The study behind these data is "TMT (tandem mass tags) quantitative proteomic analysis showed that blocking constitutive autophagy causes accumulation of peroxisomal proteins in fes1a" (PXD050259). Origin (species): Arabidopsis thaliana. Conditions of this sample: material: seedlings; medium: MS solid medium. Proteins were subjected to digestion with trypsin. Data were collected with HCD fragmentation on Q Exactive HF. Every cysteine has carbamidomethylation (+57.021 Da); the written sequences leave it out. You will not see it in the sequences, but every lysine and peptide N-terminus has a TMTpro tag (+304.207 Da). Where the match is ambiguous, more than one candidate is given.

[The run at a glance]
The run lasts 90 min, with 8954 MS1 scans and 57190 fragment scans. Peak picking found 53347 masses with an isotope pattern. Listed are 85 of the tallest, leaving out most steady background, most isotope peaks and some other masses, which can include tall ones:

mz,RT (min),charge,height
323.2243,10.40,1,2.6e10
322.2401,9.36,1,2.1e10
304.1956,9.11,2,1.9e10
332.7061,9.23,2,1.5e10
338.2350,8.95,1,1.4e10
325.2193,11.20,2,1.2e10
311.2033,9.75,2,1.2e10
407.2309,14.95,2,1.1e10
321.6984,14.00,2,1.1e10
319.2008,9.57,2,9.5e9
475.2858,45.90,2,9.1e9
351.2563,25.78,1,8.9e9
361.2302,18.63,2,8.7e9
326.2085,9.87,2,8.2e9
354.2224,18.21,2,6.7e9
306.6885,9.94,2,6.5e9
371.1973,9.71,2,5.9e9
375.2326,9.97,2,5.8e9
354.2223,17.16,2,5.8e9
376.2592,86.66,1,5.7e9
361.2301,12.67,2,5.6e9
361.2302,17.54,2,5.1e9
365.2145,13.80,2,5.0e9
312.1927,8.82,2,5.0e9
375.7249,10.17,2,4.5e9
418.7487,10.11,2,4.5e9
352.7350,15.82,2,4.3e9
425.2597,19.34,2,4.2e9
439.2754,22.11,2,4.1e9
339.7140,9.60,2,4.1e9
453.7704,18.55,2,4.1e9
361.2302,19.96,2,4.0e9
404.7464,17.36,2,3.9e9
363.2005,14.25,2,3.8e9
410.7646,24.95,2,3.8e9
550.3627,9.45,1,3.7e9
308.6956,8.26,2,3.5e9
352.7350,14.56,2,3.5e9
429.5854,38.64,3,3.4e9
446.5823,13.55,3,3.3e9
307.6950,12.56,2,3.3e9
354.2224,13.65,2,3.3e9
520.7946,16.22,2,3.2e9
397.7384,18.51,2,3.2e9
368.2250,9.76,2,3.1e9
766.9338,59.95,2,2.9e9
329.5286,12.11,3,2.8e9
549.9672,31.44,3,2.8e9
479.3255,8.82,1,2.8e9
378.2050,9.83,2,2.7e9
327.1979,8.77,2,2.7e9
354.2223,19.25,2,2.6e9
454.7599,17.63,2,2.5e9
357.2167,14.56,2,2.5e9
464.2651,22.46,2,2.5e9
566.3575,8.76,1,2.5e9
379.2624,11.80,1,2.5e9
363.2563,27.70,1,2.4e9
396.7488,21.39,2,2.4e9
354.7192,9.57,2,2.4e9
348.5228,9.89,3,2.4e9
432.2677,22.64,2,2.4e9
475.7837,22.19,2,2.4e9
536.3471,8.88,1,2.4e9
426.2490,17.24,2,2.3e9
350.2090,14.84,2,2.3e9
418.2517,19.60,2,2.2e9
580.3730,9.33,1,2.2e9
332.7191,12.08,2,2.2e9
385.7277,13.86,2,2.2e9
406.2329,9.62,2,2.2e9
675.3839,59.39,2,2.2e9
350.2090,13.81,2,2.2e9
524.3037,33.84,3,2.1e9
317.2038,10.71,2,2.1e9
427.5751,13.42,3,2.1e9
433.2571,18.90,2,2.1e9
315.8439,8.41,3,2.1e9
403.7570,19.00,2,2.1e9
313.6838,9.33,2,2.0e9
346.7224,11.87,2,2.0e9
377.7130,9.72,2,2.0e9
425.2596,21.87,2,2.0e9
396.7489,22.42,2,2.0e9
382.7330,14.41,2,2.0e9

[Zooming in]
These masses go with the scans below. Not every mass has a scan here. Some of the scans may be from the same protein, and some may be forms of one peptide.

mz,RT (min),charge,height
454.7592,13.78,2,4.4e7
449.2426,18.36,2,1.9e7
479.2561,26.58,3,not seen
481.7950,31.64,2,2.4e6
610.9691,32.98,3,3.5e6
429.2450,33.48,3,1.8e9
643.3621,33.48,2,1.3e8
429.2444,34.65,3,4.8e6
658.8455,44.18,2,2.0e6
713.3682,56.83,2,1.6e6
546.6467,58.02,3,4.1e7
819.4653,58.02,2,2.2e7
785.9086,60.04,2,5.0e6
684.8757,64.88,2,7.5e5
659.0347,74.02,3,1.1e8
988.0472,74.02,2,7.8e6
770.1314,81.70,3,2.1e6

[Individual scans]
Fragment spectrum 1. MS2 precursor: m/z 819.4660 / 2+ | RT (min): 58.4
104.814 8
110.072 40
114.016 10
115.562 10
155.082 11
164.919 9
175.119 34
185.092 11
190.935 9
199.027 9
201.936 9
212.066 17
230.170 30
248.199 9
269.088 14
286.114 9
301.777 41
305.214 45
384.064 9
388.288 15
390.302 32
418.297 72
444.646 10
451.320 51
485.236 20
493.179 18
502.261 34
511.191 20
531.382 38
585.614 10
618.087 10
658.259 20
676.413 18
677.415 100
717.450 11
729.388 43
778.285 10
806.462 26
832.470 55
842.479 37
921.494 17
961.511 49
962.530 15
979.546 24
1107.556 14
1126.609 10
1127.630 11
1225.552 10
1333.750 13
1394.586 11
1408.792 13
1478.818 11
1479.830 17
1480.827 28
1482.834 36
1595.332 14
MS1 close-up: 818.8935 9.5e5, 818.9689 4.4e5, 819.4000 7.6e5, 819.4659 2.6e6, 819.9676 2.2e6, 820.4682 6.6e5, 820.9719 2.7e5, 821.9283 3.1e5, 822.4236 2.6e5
Peptide call: LLGEDEPEK
Confidence: confident, 99%
Source protein: Large ribosomal subunit protein uL18z (RPL5A, Q8LBI1) (or a close relative)
Labelled peaks: 451.320 y1; 677.415 y3; 806.462 y4; 921.494 y5; 1107.556 y7; 418.297 b1; 531.382 b2; 717.450 b4; 832.470 b5; 961.511 b6; 390.302 a1; 305.214 intact tag

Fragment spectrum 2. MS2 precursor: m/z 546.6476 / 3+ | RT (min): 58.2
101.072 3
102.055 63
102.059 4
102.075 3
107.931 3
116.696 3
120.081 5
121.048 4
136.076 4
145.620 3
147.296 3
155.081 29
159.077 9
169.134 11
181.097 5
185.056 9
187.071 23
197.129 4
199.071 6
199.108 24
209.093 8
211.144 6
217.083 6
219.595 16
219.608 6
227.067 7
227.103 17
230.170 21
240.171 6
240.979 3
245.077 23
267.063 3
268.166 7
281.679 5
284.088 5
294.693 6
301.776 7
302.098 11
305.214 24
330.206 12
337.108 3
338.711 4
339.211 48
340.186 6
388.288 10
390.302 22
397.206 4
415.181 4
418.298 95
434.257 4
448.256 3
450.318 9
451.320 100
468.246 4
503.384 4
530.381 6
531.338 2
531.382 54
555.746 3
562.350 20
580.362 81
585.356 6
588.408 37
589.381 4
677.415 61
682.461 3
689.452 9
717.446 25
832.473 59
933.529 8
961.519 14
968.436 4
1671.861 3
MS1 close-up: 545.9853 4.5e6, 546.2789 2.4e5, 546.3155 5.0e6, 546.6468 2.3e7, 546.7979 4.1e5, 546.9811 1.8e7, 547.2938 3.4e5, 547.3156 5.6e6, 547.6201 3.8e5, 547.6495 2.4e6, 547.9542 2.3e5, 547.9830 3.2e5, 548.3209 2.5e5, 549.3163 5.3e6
Same neutral mass as scan 1, at another charge and at about the same time. Recurring here: that scan's b1, b2, b4, b5, b6, y1 and y3.
Peptide call: LLGEDEPEK
Confidence: confident, 99%
Source protein: Large ribosomal subunit protein uL18z (RPL5A, Q8LBI1) (or a close relative)
Labelled peaks: 451.320 y1; 580.362 y2; 677.415 y3; 339.211 y3++; 418.298 b1; 531.382 b2; 588.408 b3; 717.446 b4; 832.473 b5; 961.519 b6; 562.350 y2-H2O; 281.679 y2-H2O++; 330.206 y3-H2O++; 390.302 a1; 503.384 a2; 689.452 a4; 159.077 GE-CO internal; 187.071 GE internal; 199.108 EP-CO internal; 209.093 EP-H2O internal; 217.083 ED-CO internal; 227.067 ED-H2O internal; 227.103 EP internal; 245.077 ED internal; 284.088 GED-H2O internal; 302.098 GED internal; 415.181 LGED internal; 102.055 imm(E); 305.214 intact tag

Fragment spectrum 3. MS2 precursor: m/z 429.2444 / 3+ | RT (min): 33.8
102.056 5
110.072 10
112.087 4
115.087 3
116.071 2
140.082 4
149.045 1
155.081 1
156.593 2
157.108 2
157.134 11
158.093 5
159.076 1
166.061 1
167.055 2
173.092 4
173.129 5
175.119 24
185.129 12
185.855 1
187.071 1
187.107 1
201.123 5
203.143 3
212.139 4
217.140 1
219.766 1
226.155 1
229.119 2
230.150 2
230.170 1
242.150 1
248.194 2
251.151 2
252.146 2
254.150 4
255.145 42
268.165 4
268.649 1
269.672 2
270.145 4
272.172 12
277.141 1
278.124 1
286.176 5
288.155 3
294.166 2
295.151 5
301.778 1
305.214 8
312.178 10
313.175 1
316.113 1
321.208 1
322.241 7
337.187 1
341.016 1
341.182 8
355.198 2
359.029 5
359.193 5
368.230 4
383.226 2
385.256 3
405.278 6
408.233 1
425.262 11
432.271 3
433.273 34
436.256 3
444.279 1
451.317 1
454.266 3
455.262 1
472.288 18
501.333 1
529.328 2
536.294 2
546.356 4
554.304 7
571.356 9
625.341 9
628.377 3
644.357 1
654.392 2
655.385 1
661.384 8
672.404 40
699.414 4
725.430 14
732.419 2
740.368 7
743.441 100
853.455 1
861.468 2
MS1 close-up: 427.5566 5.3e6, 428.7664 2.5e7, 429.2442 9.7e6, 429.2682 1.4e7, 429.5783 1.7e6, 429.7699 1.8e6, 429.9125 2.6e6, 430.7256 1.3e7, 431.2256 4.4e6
Peptide call: QLDAEIHR
Confidence: confident, 99%
Source protein: Large ribosomal subunit protein uL18z (RPL5A, Q8LBI1) (or a close relative)
Labelled peaks: 175.119 y1; 312.178 y2; 156.593 y2++; 425.262 y3; 554.304 y4; 625.341 y5; 313.175 y5++; 740.368 y6; 853.455 y7; 433.273 b1; 546.356 b2; 661.384 b3; 732.419 b4; 861.468 b5; 157.108 y1-H2O; 158.093 y1-NH3; 294.166 y2-H2O; 295.151 y2-NH3; 408.233 y3-NH3; 536.294 y4-H2O; 268.649 y4-H2O++; 529.328 b2-NH3; 644.357 b3-NH3; 405.278 a1; 316.113 DAE internal; 102.056 imm(E); 110.072 imm(H); 112.087 imm(R-NH3); 305.214 intact tag

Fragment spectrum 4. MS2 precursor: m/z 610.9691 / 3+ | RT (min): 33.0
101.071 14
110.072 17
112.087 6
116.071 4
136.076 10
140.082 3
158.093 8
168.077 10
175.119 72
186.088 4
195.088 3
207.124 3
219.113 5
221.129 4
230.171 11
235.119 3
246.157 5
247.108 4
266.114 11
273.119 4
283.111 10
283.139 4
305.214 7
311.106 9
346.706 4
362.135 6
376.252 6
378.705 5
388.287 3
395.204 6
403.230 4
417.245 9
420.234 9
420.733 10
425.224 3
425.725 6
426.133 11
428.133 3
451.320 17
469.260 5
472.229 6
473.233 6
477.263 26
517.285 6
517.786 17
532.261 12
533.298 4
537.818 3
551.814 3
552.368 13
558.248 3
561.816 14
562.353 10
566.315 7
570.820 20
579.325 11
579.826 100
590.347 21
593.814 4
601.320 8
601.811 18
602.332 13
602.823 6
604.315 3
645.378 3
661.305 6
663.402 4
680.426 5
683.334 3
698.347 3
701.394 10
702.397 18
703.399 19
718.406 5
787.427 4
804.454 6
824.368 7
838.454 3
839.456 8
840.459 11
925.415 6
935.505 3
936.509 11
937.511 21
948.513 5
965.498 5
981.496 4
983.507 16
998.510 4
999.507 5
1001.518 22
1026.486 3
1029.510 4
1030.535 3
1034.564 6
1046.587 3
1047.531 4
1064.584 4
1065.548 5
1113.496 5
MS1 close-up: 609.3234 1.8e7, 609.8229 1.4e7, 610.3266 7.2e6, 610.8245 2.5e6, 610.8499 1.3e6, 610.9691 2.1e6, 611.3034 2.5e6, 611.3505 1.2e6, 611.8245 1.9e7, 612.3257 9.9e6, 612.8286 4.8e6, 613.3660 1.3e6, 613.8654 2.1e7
Peptide call: DGIQSTTYEHGYR
Confidence: confident, 99%
Source protein: Transmembrane 9 superfamily member 6 (TMN6, Q9C720)
Labelled peaks: 175.119 y1; 395.204 y3; 532.261 y4; 661.305 y5; 824.368 y6; 925.415 y7; 1113.496 y9; 477.263 b2; 590.347 b3; 718.406 b4; 158.093 y1-NH3; 787.427 b5-H2O; 562.353 a3; 101.071 imm(Q); 110.072 imm(H); 112.087 imm(R-NH3); 136.076 imm(Y); 305.214 intact tag

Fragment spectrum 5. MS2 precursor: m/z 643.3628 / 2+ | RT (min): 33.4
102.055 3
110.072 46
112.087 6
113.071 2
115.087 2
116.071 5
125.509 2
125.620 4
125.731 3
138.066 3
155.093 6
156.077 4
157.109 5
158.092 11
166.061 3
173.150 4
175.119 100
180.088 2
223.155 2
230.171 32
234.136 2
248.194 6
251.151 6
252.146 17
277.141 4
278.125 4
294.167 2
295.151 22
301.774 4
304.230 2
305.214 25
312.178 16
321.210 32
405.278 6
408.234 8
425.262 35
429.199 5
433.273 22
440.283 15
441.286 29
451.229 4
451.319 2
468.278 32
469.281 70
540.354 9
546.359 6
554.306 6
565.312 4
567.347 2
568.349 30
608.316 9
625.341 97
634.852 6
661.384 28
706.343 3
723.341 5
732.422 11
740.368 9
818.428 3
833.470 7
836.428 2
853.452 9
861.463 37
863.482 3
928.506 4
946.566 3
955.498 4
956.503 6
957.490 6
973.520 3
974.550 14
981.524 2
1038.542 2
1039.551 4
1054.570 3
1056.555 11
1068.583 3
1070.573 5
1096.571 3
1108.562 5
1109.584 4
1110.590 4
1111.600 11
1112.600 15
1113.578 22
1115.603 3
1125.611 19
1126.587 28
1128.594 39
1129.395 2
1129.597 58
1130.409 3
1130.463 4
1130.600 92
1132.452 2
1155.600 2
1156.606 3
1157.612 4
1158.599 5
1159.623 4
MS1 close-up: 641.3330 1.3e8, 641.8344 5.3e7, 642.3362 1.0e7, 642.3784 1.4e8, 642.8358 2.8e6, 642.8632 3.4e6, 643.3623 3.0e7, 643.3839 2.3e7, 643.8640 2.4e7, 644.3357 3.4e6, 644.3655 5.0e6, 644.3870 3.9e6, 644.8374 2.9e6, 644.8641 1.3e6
The same neutral mass as scan 3, at another charge and at about the same time. The peaks in common include that scan's b5, y1, y2, y3, y4, y5, y6 and y7.
Peptide call: QLDAEIHR
Confidence: confident, 99%
Source protein: Large ribosomal subunit protein uL18z (RPL5A, Q8LBI1) (or a close relative)
Labelled peaks: 175.119 y1; 312.178 y2; 425.262 y3; 554.306 y4; 625.341 y5; 740.368 y6; 853.452 y7; 433.273 b1; 546.359 b2; 661.384 b3; 732.422 b4; 861.463 b5; 974.550 b6; 1111.600 b7; 157.109 y1-H2O; 158.092 y1-NH3; 294.167 y2-H2O; 295.151 y2-NH3; 408.234 y3-NH3; 608.316 y5-NH3; 723.341 y6-NH3; 836.428 y7-NH3; 405.278 a1; 833.470 a5; 634.852 precursor-NH3++; 429.199 LDAE internal; 451.229 AEIH internal; 102.055 imm(E); 110.072 imm(H); 112.087 imm(R-NH3); 305.214 intact tag; 1112.600 b7 isotope

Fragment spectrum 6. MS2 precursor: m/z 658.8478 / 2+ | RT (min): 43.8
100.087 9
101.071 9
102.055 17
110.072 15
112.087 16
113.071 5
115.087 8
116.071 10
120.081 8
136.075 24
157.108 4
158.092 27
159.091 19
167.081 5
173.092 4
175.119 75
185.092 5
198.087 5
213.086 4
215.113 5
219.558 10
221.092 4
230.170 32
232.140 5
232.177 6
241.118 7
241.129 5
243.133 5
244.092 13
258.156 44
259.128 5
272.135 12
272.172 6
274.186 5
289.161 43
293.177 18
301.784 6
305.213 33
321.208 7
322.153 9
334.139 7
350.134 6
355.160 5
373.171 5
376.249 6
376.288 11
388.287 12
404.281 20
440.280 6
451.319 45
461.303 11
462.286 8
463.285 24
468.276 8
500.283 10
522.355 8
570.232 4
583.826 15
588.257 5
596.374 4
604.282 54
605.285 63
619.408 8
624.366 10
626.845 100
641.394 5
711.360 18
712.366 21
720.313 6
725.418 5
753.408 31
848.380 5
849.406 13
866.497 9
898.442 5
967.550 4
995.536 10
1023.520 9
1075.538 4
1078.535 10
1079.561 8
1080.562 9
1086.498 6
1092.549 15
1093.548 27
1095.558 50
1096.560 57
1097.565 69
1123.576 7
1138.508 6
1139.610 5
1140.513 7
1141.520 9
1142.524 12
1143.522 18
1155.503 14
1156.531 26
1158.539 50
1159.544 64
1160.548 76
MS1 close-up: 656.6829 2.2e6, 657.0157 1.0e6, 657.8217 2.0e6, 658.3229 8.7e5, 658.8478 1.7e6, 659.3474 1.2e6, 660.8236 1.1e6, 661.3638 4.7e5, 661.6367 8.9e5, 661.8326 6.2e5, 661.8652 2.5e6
Peptide call: VGYEIEM(ox)R
Confidence: probable, 90%
Source protein: hypothetical protein (AT9943_LOCUS18928, A0A7G2F7P3)
Labelled peaks: 175.119 y1; 322.153 y2; 404.281 b1; 461.303 b2; 624.366 b3; 753.408 b4; 866.497 b5; 995.536 b6; 157.108 y1-H2O; 158.092 y1-NH3; 258.156 y2-CH4SO; 500.283 y4-CH4SO; 849.406 y7-CH4SO; 376.288 a1; 596.374 a3; 725.418 a4; 626.845 precursor-CH4SO++; 102.055 imm(E); 112.087 imm(R-NH3); 136.075 imm(Y); 305.213 intact tag

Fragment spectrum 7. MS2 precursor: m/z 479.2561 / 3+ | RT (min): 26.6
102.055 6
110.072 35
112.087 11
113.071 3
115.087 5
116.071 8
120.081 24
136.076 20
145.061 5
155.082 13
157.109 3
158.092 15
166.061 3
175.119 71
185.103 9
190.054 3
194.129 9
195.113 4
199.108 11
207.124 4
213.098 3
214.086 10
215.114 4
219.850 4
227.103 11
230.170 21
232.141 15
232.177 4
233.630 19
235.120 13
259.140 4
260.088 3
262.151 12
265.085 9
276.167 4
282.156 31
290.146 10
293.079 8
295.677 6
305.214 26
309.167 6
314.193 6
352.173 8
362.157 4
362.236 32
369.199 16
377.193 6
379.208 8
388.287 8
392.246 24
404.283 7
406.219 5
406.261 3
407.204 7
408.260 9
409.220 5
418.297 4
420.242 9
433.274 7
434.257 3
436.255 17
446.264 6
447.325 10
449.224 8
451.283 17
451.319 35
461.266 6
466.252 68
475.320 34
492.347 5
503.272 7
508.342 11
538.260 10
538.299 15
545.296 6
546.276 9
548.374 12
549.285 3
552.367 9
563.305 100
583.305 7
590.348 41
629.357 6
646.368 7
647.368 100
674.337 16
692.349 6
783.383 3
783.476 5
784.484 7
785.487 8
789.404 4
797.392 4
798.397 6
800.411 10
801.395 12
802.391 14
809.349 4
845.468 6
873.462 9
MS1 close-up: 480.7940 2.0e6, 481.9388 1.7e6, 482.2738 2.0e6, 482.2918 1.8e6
Peptide call: GLDGPEPPHGR
Confidence: probable, 90%
Source protein: RNA-binding protein-like protein (At4g28990, F4JM55)
Labelled peaks: 175.119 y1; 232.141 y2; 369.199 y3; 185.103 y3++; 466.252 y4; 233.630 y4++; 563.305 y5; 282.156 y5++; 692.349 y6; 789.404 y7; 362.236 b1; 475.320 b2; 590.348 b3; 647.368 b4; 873.462 b6; 157.109 y1-H2O; 158.092 y1-NH3; 215.114 y2-NH3; 352.173 y3-NH3; 449.224 y4-NH3; 546.276 y5-NH3; 674.337 y6-H2O; 629.357 b4-H2O; 447.325 a2; 845.468 a6; 155.082 GP internal; 195.113 PP internal; 199.108 PE-CO internal; 207.124 PH-CO internal; 227.103 PE internal; 235.120 PH internal; 102.055 imm(E); 110.072 imm(H); 112.087 imm(R-NH3); 305.214 intact tag

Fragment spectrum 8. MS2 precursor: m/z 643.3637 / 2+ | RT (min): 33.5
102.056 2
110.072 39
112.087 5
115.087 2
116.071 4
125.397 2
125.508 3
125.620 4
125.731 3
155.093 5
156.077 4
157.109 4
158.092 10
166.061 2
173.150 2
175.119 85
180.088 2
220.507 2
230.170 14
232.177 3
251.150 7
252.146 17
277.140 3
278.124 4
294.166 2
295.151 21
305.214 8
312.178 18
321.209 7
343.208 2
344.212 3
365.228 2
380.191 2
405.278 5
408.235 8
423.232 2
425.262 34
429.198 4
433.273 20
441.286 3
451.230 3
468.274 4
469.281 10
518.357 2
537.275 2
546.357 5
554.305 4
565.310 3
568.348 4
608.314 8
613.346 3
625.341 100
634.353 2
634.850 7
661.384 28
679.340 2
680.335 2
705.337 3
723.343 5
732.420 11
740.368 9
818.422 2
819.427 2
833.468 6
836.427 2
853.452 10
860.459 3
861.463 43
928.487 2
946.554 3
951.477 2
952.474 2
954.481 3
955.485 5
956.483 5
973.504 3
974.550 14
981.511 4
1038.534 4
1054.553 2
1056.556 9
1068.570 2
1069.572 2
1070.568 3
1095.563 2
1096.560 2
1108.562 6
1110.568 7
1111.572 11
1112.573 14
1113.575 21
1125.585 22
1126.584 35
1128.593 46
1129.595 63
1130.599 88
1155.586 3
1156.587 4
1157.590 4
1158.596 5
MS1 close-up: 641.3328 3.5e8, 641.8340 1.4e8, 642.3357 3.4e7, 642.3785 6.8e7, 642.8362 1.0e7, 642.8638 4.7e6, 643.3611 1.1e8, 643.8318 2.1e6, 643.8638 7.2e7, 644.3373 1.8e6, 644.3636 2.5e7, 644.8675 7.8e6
The same neutral mass as scan 3, at another charge and at about the same time. The peaks in common include that scan's b5, y1, y2, y3, y4, y5, y6 and y7.
Peptide call: QLDAEIHR
Confidence: confident, 99%
Source protein: Large ribosomal subunit protein uL18z (RPL5A, Q8LBI1) (or a close relative)
Labelled peaks: 175.119 y1; 312.178 y2; 425.262 y3; 554.305 y4; 625.341 y5; 740.368 y6; 853.452 y7; 433.273 b1; 546.357 b2; 661.384 b3; 732.420 b4; 861.463 b5; 974.550 b6; 157.109 y1-H2O; 158.092 y1-NH3; 294.166 y2-H2O; 295.151 y2-NH3; 408.235 y3-NH3; 537.275 y4-NH3; 608.314 y5-NH3; 723.343 y6-NH3; 836.427 y7-NH3; 405.278 a1; 518.357 a2; 833.468 a5; 946.554 a6; 634.353 precursor-H2O++; 634.850 precursor-NH3++; 251.150 IH internal; 380.191 EIH internal; 429.198 LDAE internal; 451.230 AEIH internal; 102.056 imm(E); 110.072 imm(H); 112.087 imm(R-NH3); 305.214 intact tag

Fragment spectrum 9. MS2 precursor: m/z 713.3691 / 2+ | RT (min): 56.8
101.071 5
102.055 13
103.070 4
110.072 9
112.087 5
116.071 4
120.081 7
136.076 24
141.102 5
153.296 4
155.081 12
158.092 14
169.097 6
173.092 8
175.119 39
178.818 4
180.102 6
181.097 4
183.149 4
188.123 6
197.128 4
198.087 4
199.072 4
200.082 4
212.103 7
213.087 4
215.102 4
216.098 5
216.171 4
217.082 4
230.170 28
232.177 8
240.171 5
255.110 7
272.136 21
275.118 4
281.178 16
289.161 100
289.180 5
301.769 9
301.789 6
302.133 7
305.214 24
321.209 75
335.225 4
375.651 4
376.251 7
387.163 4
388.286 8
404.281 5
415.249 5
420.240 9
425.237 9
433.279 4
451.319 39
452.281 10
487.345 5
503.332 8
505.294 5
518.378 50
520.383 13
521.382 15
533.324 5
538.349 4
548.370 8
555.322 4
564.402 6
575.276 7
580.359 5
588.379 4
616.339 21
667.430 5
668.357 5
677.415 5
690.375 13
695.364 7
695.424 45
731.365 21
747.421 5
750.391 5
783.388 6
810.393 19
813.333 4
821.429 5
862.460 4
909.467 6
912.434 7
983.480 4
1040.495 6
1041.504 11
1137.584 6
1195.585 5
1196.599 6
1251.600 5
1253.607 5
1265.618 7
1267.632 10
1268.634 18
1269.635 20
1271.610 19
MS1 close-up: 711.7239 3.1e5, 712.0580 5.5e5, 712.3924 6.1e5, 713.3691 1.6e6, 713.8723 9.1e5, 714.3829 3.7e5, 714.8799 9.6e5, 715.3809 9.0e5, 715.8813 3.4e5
Peptide call: FQDDVLDNR
Confidence: confident, 98%
Source protein: Transcription factor bHLH7 (BHLH7, Q93Y00)
Labelled peaks: 175.119 y1; 289.161 y2; 616.339 y5; 731.365 y6; 452.281 b1; 695.364 b3; 810.393 b4; 909.467 b5; 1137.584 b7; 1251.600 b8; 158.092 y1-NH3; 272.136 y2-NH3; 387.163 y3-NH3; 101.071 imm(Q); 112.087 imm(R-NH3); 120.081 imm(F); 305.214 intact tag

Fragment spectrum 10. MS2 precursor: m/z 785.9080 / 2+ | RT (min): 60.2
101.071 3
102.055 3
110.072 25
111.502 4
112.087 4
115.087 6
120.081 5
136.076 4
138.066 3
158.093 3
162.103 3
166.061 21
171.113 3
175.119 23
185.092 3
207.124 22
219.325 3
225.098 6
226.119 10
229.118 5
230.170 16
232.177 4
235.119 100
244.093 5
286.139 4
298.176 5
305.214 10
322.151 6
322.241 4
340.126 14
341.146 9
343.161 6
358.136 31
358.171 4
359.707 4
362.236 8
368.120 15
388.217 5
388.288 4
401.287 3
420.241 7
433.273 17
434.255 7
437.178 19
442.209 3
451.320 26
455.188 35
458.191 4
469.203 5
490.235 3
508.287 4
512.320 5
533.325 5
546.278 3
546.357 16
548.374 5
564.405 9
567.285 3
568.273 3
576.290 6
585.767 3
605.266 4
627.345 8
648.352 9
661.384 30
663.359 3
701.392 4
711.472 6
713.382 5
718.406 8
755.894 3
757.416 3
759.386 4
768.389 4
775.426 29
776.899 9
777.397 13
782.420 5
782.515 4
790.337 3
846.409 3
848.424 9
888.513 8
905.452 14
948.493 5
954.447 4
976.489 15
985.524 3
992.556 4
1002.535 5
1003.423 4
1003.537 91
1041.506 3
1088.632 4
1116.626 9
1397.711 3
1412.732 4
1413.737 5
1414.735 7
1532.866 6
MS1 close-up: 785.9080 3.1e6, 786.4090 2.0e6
Peptide call: GALDGGLDIPHSD
Confidence: confident, 99%
Source protein: Large ribosomal subunit protein uL18z (RPL5A, Q8LBI1) (or a close relative)
Labelled peaks: 358.136 y3; 455.188 y4; 568.273 y5; 362.236 b1; 433.273 b2; 546.357 b3; 661.384 b4; 718.406 b5; 775.426 b6; 888.513 b7; 1003.537 b8; 1116.626 b9; 340.126 y3-H2O; 437.178 y4-H2O; 757.416 b6-H2O; 985.524 b8-H2O; 1088.632 a9; 776.899 precursor-H2O++; 777.397 precursor-NH3++; 286.139 LDG internal; 322.151 PHS internal; 343.161 LDGG internal; 110.072 imm(H); 305.214 intact tag

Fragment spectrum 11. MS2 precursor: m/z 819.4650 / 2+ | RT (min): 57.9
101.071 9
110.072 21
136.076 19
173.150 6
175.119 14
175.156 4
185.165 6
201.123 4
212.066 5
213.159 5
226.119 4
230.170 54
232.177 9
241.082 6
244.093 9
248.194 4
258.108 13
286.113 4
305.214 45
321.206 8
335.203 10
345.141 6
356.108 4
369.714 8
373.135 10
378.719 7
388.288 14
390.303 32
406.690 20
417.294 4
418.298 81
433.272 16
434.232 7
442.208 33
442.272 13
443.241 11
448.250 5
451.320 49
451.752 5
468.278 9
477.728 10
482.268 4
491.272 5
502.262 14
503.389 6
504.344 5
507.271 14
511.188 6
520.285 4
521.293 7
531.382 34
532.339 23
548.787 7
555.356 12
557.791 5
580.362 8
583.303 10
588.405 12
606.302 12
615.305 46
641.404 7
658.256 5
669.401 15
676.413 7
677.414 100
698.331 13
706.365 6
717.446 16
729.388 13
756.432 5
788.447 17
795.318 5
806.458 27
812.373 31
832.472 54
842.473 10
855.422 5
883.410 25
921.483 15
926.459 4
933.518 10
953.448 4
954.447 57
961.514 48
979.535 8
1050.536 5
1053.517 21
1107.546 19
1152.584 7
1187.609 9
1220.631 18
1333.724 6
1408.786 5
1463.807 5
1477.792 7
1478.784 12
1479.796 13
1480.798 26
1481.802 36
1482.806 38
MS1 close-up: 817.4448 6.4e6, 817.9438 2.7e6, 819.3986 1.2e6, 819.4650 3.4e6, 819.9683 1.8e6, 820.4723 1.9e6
Same precursor as scan 1. Shared peaks include scan 1's b4, b5, b6, y1, y3, y4, y5 and y7.
Peptide call: LLGEDEPEK
Confidence: confident, 99%
Source protein: Large ribosomal subunit protein uL18z (RPL5A, Q8LBI1) (or a close relative)
Labelled peaks: 451.320 y1; 580.362 y2; 677.414 y3; 806.458 y4; 921.483 y5; 1107.546 y7; 1220.631 y8; 418.298 b1; 531.382 b2; 588.405 b3; 717.446 b4; 832.472 b5; 961.514 b6; 1187.609 b8; 788.447 y4-H2O; 390.303 a1; 503.389 a2; 933.518 a6; 305.214 intact tag

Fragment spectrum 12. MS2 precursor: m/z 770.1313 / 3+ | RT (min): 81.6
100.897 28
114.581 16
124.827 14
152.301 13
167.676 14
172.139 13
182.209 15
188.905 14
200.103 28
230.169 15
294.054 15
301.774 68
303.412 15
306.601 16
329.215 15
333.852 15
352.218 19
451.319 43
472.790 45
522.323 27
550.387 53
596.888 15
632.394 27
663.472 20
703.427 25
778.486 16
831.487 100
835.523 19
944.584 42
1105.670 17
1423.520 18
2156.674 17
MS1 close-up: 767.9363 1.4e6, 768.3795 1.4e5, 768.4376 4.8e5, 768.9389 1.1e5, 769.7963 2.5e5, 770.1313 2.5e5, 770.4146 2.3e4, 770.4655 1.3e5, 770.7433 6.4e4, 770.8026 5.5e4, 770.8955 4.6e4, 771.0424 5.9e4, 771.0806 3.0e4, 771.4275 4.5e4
Peptide call: DIVAQIVSASIAGDIVK as its M+1 isotope
Confidence: confident, 99%
Source protein: Large ribosomal subunit protein uL18z (RPL5A, Q8LBI1) (or a close relative)
Labelled peaks: 451.319 y1; 550.387 y2; 663.472 y3; 835.523 y5; 632.394 b3; 703.427 b4; 831.487 b5; 200.103 AQ internal

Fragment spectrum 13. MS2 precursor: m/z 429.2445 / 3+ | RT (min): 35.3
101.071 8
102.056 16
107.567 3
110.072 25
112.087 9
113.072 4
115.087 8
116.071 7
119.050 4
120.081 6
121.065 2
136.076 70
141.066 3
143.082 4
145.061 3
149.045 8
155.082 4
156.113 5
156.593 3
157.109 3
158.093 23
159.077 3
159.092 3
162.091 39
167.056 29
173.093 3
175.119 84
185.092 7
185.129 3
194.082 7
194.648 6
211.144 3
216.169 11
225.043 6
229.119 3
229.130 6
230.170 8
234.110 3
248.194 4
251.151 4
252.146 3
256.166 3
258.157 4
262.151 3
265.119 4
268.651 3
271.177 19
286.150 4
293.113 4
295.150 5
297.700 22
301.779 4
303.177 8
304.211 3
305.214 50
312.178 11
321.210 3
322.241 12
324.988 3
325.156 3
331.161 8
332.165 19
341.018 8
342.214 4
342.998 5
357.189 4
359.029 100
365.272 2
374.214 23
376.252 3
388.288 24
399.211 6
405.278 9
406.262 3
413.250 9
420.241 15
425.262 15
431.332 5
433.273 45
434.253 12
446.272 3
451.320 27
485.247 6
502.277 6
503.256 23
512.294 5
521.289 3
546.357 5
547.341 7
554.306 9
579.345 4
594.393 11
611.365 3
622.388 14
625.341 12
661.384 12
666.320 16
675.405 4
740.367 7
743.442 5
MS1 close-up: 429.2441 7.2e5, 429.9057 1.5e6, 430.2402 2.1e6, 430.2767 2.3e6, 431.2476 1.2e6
The same precursor as scan 3, but 2 min later. Recurring here: scan 3's b3, y1, y2, y2++, y3, y4, y5 and y6.
Peptide call: QLDAEIHR
Confidence: confident, 99%
Source protein: Large ribosomal subunit protein uL18z (RPL5A, Q8LBI1) (or a close relative)
Labelled peaks: 175.119 y1; 312.178 y2; 156.593 y2++; 425.262 y3; 554.306 y4; 625.341 y5; 740.367 y6; 433.273 b1; 546.357 b2; 661.384 b3; 157.109 y1-H2O; 158.093 y1-NH3; 295.150 y2-NH3; 268.651 y4-H2O++; 405.278 a1; 101.071 imm(Q); 102.056 imm(E); 110.072 imm(H); 112.087 imm(R-NH3); 305.214 intact tag

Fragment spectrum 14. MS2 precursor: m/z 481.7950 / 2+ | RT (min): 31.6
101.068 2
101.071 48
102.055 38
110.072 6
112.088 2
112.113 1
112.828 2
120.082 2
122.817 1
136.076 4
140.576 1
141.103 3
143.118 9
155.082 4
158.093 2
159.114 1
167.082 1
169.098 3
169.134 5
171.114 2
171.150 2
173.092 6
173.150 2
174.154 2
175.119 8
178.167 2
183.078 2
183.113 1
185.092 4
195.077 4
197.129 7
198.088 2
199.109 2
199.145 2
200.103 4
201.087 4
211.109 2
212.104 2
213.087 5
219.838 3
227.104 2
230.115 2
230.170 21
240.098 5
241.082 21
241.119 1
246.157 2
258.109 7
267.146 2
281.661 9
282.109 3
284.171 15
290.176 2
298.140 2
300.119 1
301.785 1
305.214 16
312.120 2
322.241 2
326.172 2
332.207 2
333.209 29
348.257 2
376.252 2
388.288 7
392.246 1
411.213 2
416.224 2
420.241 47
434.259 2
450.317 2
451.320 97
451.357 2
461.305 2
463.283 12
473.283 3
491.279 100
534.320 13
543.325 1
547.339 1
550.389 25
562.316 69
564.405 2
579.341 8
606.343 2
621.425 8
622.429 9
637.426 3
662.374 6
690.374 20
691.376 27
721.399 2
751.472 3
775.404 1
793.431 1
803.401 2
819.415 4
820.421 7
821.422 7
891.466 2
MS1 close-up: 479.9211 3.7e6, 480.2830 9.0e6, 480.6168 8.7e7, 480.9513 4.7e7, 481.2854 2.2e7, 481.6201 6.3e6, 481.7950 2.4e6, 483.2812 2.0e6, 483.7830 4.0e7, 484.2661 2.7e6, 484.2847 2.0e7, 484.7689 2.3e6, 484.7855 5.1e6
Peptide call: none found

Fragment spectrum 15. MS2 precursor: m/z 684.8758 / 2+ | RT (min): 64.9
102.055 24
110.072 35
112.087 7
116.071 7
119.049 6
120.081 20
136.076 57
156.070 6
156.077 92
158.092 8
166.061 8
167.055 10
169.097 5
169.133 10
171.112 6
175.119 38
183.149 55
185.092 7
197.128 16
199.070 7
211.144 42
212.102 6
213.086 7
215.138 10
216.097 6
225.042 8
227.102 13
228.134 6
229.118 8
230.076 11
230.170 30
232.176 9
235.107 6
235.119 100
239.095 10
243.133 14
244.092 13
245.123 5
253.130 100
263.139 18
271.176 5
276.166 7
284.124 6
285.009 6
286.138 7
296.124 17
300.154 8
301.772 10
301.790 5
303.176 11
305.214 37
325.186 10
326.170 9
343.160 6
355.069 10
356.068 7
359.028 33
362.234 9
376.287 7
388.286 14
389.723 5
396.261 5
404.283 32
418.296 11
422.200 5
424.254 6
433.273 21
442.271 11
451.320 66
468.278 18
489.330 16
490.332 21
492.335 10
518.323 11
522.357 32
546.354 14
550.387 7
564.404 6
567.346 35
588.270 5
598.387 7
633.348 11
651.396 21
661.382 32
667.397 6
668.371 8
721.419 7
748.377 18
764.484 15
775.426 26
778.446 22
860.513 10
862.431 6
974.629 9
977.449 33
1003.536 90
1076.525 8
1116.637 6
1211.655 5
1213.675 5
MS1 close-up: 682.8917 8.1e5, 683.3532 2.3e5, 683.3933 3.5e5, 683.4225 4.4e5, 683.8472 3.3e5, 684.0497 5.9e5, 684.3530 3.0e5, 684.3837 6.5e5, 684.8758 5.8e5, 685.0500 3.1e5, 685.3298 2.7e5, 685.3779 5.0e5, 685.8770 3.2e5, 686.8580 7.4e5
Relative to scan 10, the neutral mass is about 202.06 Da lighter. Shared peaks include that scan's b1, b2, b3, b4, b6 and b8. Moved by the same mass: scan 10's y3 to 156.077 (y1 here), y4 to 253.130 (y2 here).
Peptide call: GALDGGLDIPH
Confidence: confident, 99%
Source protein: Large ribosomal subunit protein uL18z (RPL5A, Q8LBI1) (or a close relative)
Labelled peaks: 156.077 y1; 253.130 y2; 362.234 b1; 433.273 b2; 546.354 b3; 661.382 b4; 775.426 b6; 1003.536 b8; 1213.675 b10; 235.119 y2-H2O; 228.134 GGL internal; 230.076 DGG internal; 286.138 LDG internal; 300.154 ALD internal; 326.170 DIP internal; 343.160 LDGG internal; 110.072 imm(H); 305.214 intact tag

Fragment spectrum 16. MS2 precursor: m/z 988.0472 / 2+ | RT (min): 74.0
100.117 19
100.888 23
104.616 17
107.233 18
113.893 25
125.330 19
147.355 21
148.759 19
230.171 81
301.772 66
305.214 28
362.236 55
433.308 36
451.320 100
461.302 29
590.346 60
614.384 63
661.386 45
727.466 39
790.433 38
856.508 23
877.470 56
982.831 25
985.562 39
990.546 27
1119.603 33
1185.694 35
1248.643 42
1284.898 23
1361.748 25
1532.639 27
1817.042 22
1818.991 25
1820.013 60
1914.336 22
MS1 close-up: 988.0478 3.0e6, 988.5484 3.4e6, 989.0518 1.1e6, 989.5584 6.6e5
Peptide call: GVEAESIEELYK
Confidence: confident, 99%
Source protein: Large ribosomal subunit protein uL18z (RPL5A, Q8LBI1)
Labelled peaks: 451.320 y1; 614.384 y2; 727.466 y3; 856.508 y4; 985.562 y5; 362.236 b1; 461.302 b2; 590.346 b3; 661.386 b4; 790.433 b5; 877.470 b6; 990.546 b7; 1119.603 b8; 1248.643 b9; 433.308 a2; 305.214 intact tag

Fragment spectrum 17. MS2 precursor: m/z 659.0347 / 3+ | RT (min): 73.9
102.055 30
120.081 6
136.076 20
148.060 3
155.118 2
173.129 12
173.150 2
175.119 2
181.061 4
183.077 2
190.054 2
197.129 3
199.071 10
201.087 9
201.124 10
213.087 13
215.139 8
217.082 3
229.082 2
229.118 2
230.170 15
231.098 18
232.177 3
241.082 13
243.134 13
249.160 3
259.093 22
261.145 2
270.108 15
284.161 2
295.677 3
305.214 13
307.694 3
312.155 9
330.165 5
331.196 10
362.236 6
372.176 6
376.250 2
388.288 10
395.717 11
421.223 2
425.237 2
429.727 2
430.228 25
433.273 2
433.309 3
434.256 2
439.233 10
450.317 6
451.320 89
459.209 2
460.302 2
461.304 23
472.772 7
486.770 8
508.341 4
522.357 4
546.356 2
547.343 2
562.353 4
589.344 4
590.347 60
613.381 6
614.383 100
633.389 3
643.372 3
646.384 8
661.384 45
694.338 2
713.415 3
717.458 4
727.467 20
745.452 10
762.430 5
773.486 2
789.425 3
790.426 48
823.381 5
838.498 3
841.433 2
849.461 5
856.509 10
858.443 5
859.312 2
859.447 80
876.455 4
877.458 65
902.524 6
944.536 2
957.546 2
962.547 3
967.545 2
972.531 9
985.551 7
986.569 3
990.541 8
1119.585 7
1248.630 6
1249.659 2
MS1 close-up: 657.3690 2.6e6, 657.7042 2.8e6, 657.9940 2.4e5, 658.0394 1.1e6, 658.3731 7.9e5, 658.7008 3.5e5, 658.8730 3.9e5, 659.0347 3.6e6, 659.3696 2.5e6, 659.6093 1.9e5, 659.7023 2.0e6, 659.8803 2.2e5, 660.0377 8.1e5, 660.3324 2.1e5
Same neutral mass as scan 16, in a different charge state and at about the same time. Recurring here: scan 16's b7, b8, b9, y1, y2, y3, y4 and y5.
Peptide call: GVEAESIEELYK
Confidence: confident, 99%
Source protein: Large ribosomal subunit protein uL18z (RPL5A, Q8LBI1)
Labelled peaks: 451.320 y1; 614.383 y2; 307.694 y2++; 727.467 y3; 856.509 y4; 985.551 y5; 362.236 b1; 461.304 b2; 590.347 b3; 661.384 b4; 790.426 b5; 877.458 b6; 990.541 b7; 1119.585 b8; 1248.630 b9; 838.498 y4-H2O; 967.545 y5-H2O; 643.372 b4-H2O; 859.447 b6-H2O; 972.531 b7-H2O; 433.309 a2; 562.353 a3; 633.389 a4; 762.430 a5; 849.461 a6; 962.547 a7; 173.129 SI-CO internal; 183.077 EA-H2O internal; 199.071 ES-H2O internal; 201.087 EA internal; 201.124 SI internal; 215.139 IE-CO internal; 217.082 ES internal; 229.118 VE internal; 231.098 EE-CO internal; 241.082 EE-H2O internal; 243.134 IE internal; 259.093 EE internal; 312.155 ESI-H2O internal; 330.165 ESI internal; 372.176 IEE internal; 459.209 ESIE internal; 102.055 imm(E); 136.076 imm(Y); 305.214 intact tag

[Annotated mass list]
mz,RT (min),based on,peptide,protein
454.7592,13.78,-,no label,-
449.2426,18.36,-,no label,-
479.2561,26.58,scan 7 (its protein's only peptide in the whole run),GLDGPEPPHGR,RNA-binding protein-like protein (F4JM55) (rests on one peptide)
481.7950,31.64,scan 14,no label,-
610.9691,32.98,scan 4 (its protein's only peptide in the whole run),DGIQSTTYEHGYR,TMN6 (rests on one peptide)
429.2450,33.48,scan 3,QLDAEIHR,RPL5A (or a close relative)
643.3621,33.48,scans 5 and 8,QLDAEIHR,RPL5A (or a close relative)
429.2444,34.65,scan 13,QLDAEIHR,RPL5A (or a close relative)
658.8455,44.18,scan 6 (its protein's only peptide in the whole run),VGYEIEM(ox)R,hypothetical protein (A0A7G2F7P3) (rests on one peptide)
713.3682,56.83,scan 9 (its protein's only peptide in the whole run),FQDDVLDNR,BHLH7 (rests on one peptide)
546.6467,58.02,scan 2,LLGEDEPEK,RPL5A (or a close relative)
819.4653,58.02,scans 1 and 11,LLGEDEPEK,RPL5A (or a close relative)
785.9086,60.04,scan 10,GALDGGLDIPHSD,RPL5A (or a close relative)
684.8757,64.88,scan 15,GALDGGLDIPH,RPL5A (or a close relative)
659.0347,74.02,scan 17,GVEAESIEELYK,RPL5A
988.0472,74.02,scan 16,GVEAESIEELYK,RPL5A
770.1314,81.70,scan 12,DIVAQIVSASIAGDIVK as its M+1 isotope,RPL5A (or a close relative)

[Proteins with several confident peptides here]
- Scans 1, 2, 3, 5, 8, 10, 11, 12, 13, 15, 16 and 17: 6 peptides of Large ribosomal subunit protein uL18z (RPL5A, Q8LBI1). These scans cover residues 59-75, 164-176, 188-195, 209-217 and 229-240 of its 301 residues. 5 of the peptides could also come from a close relative.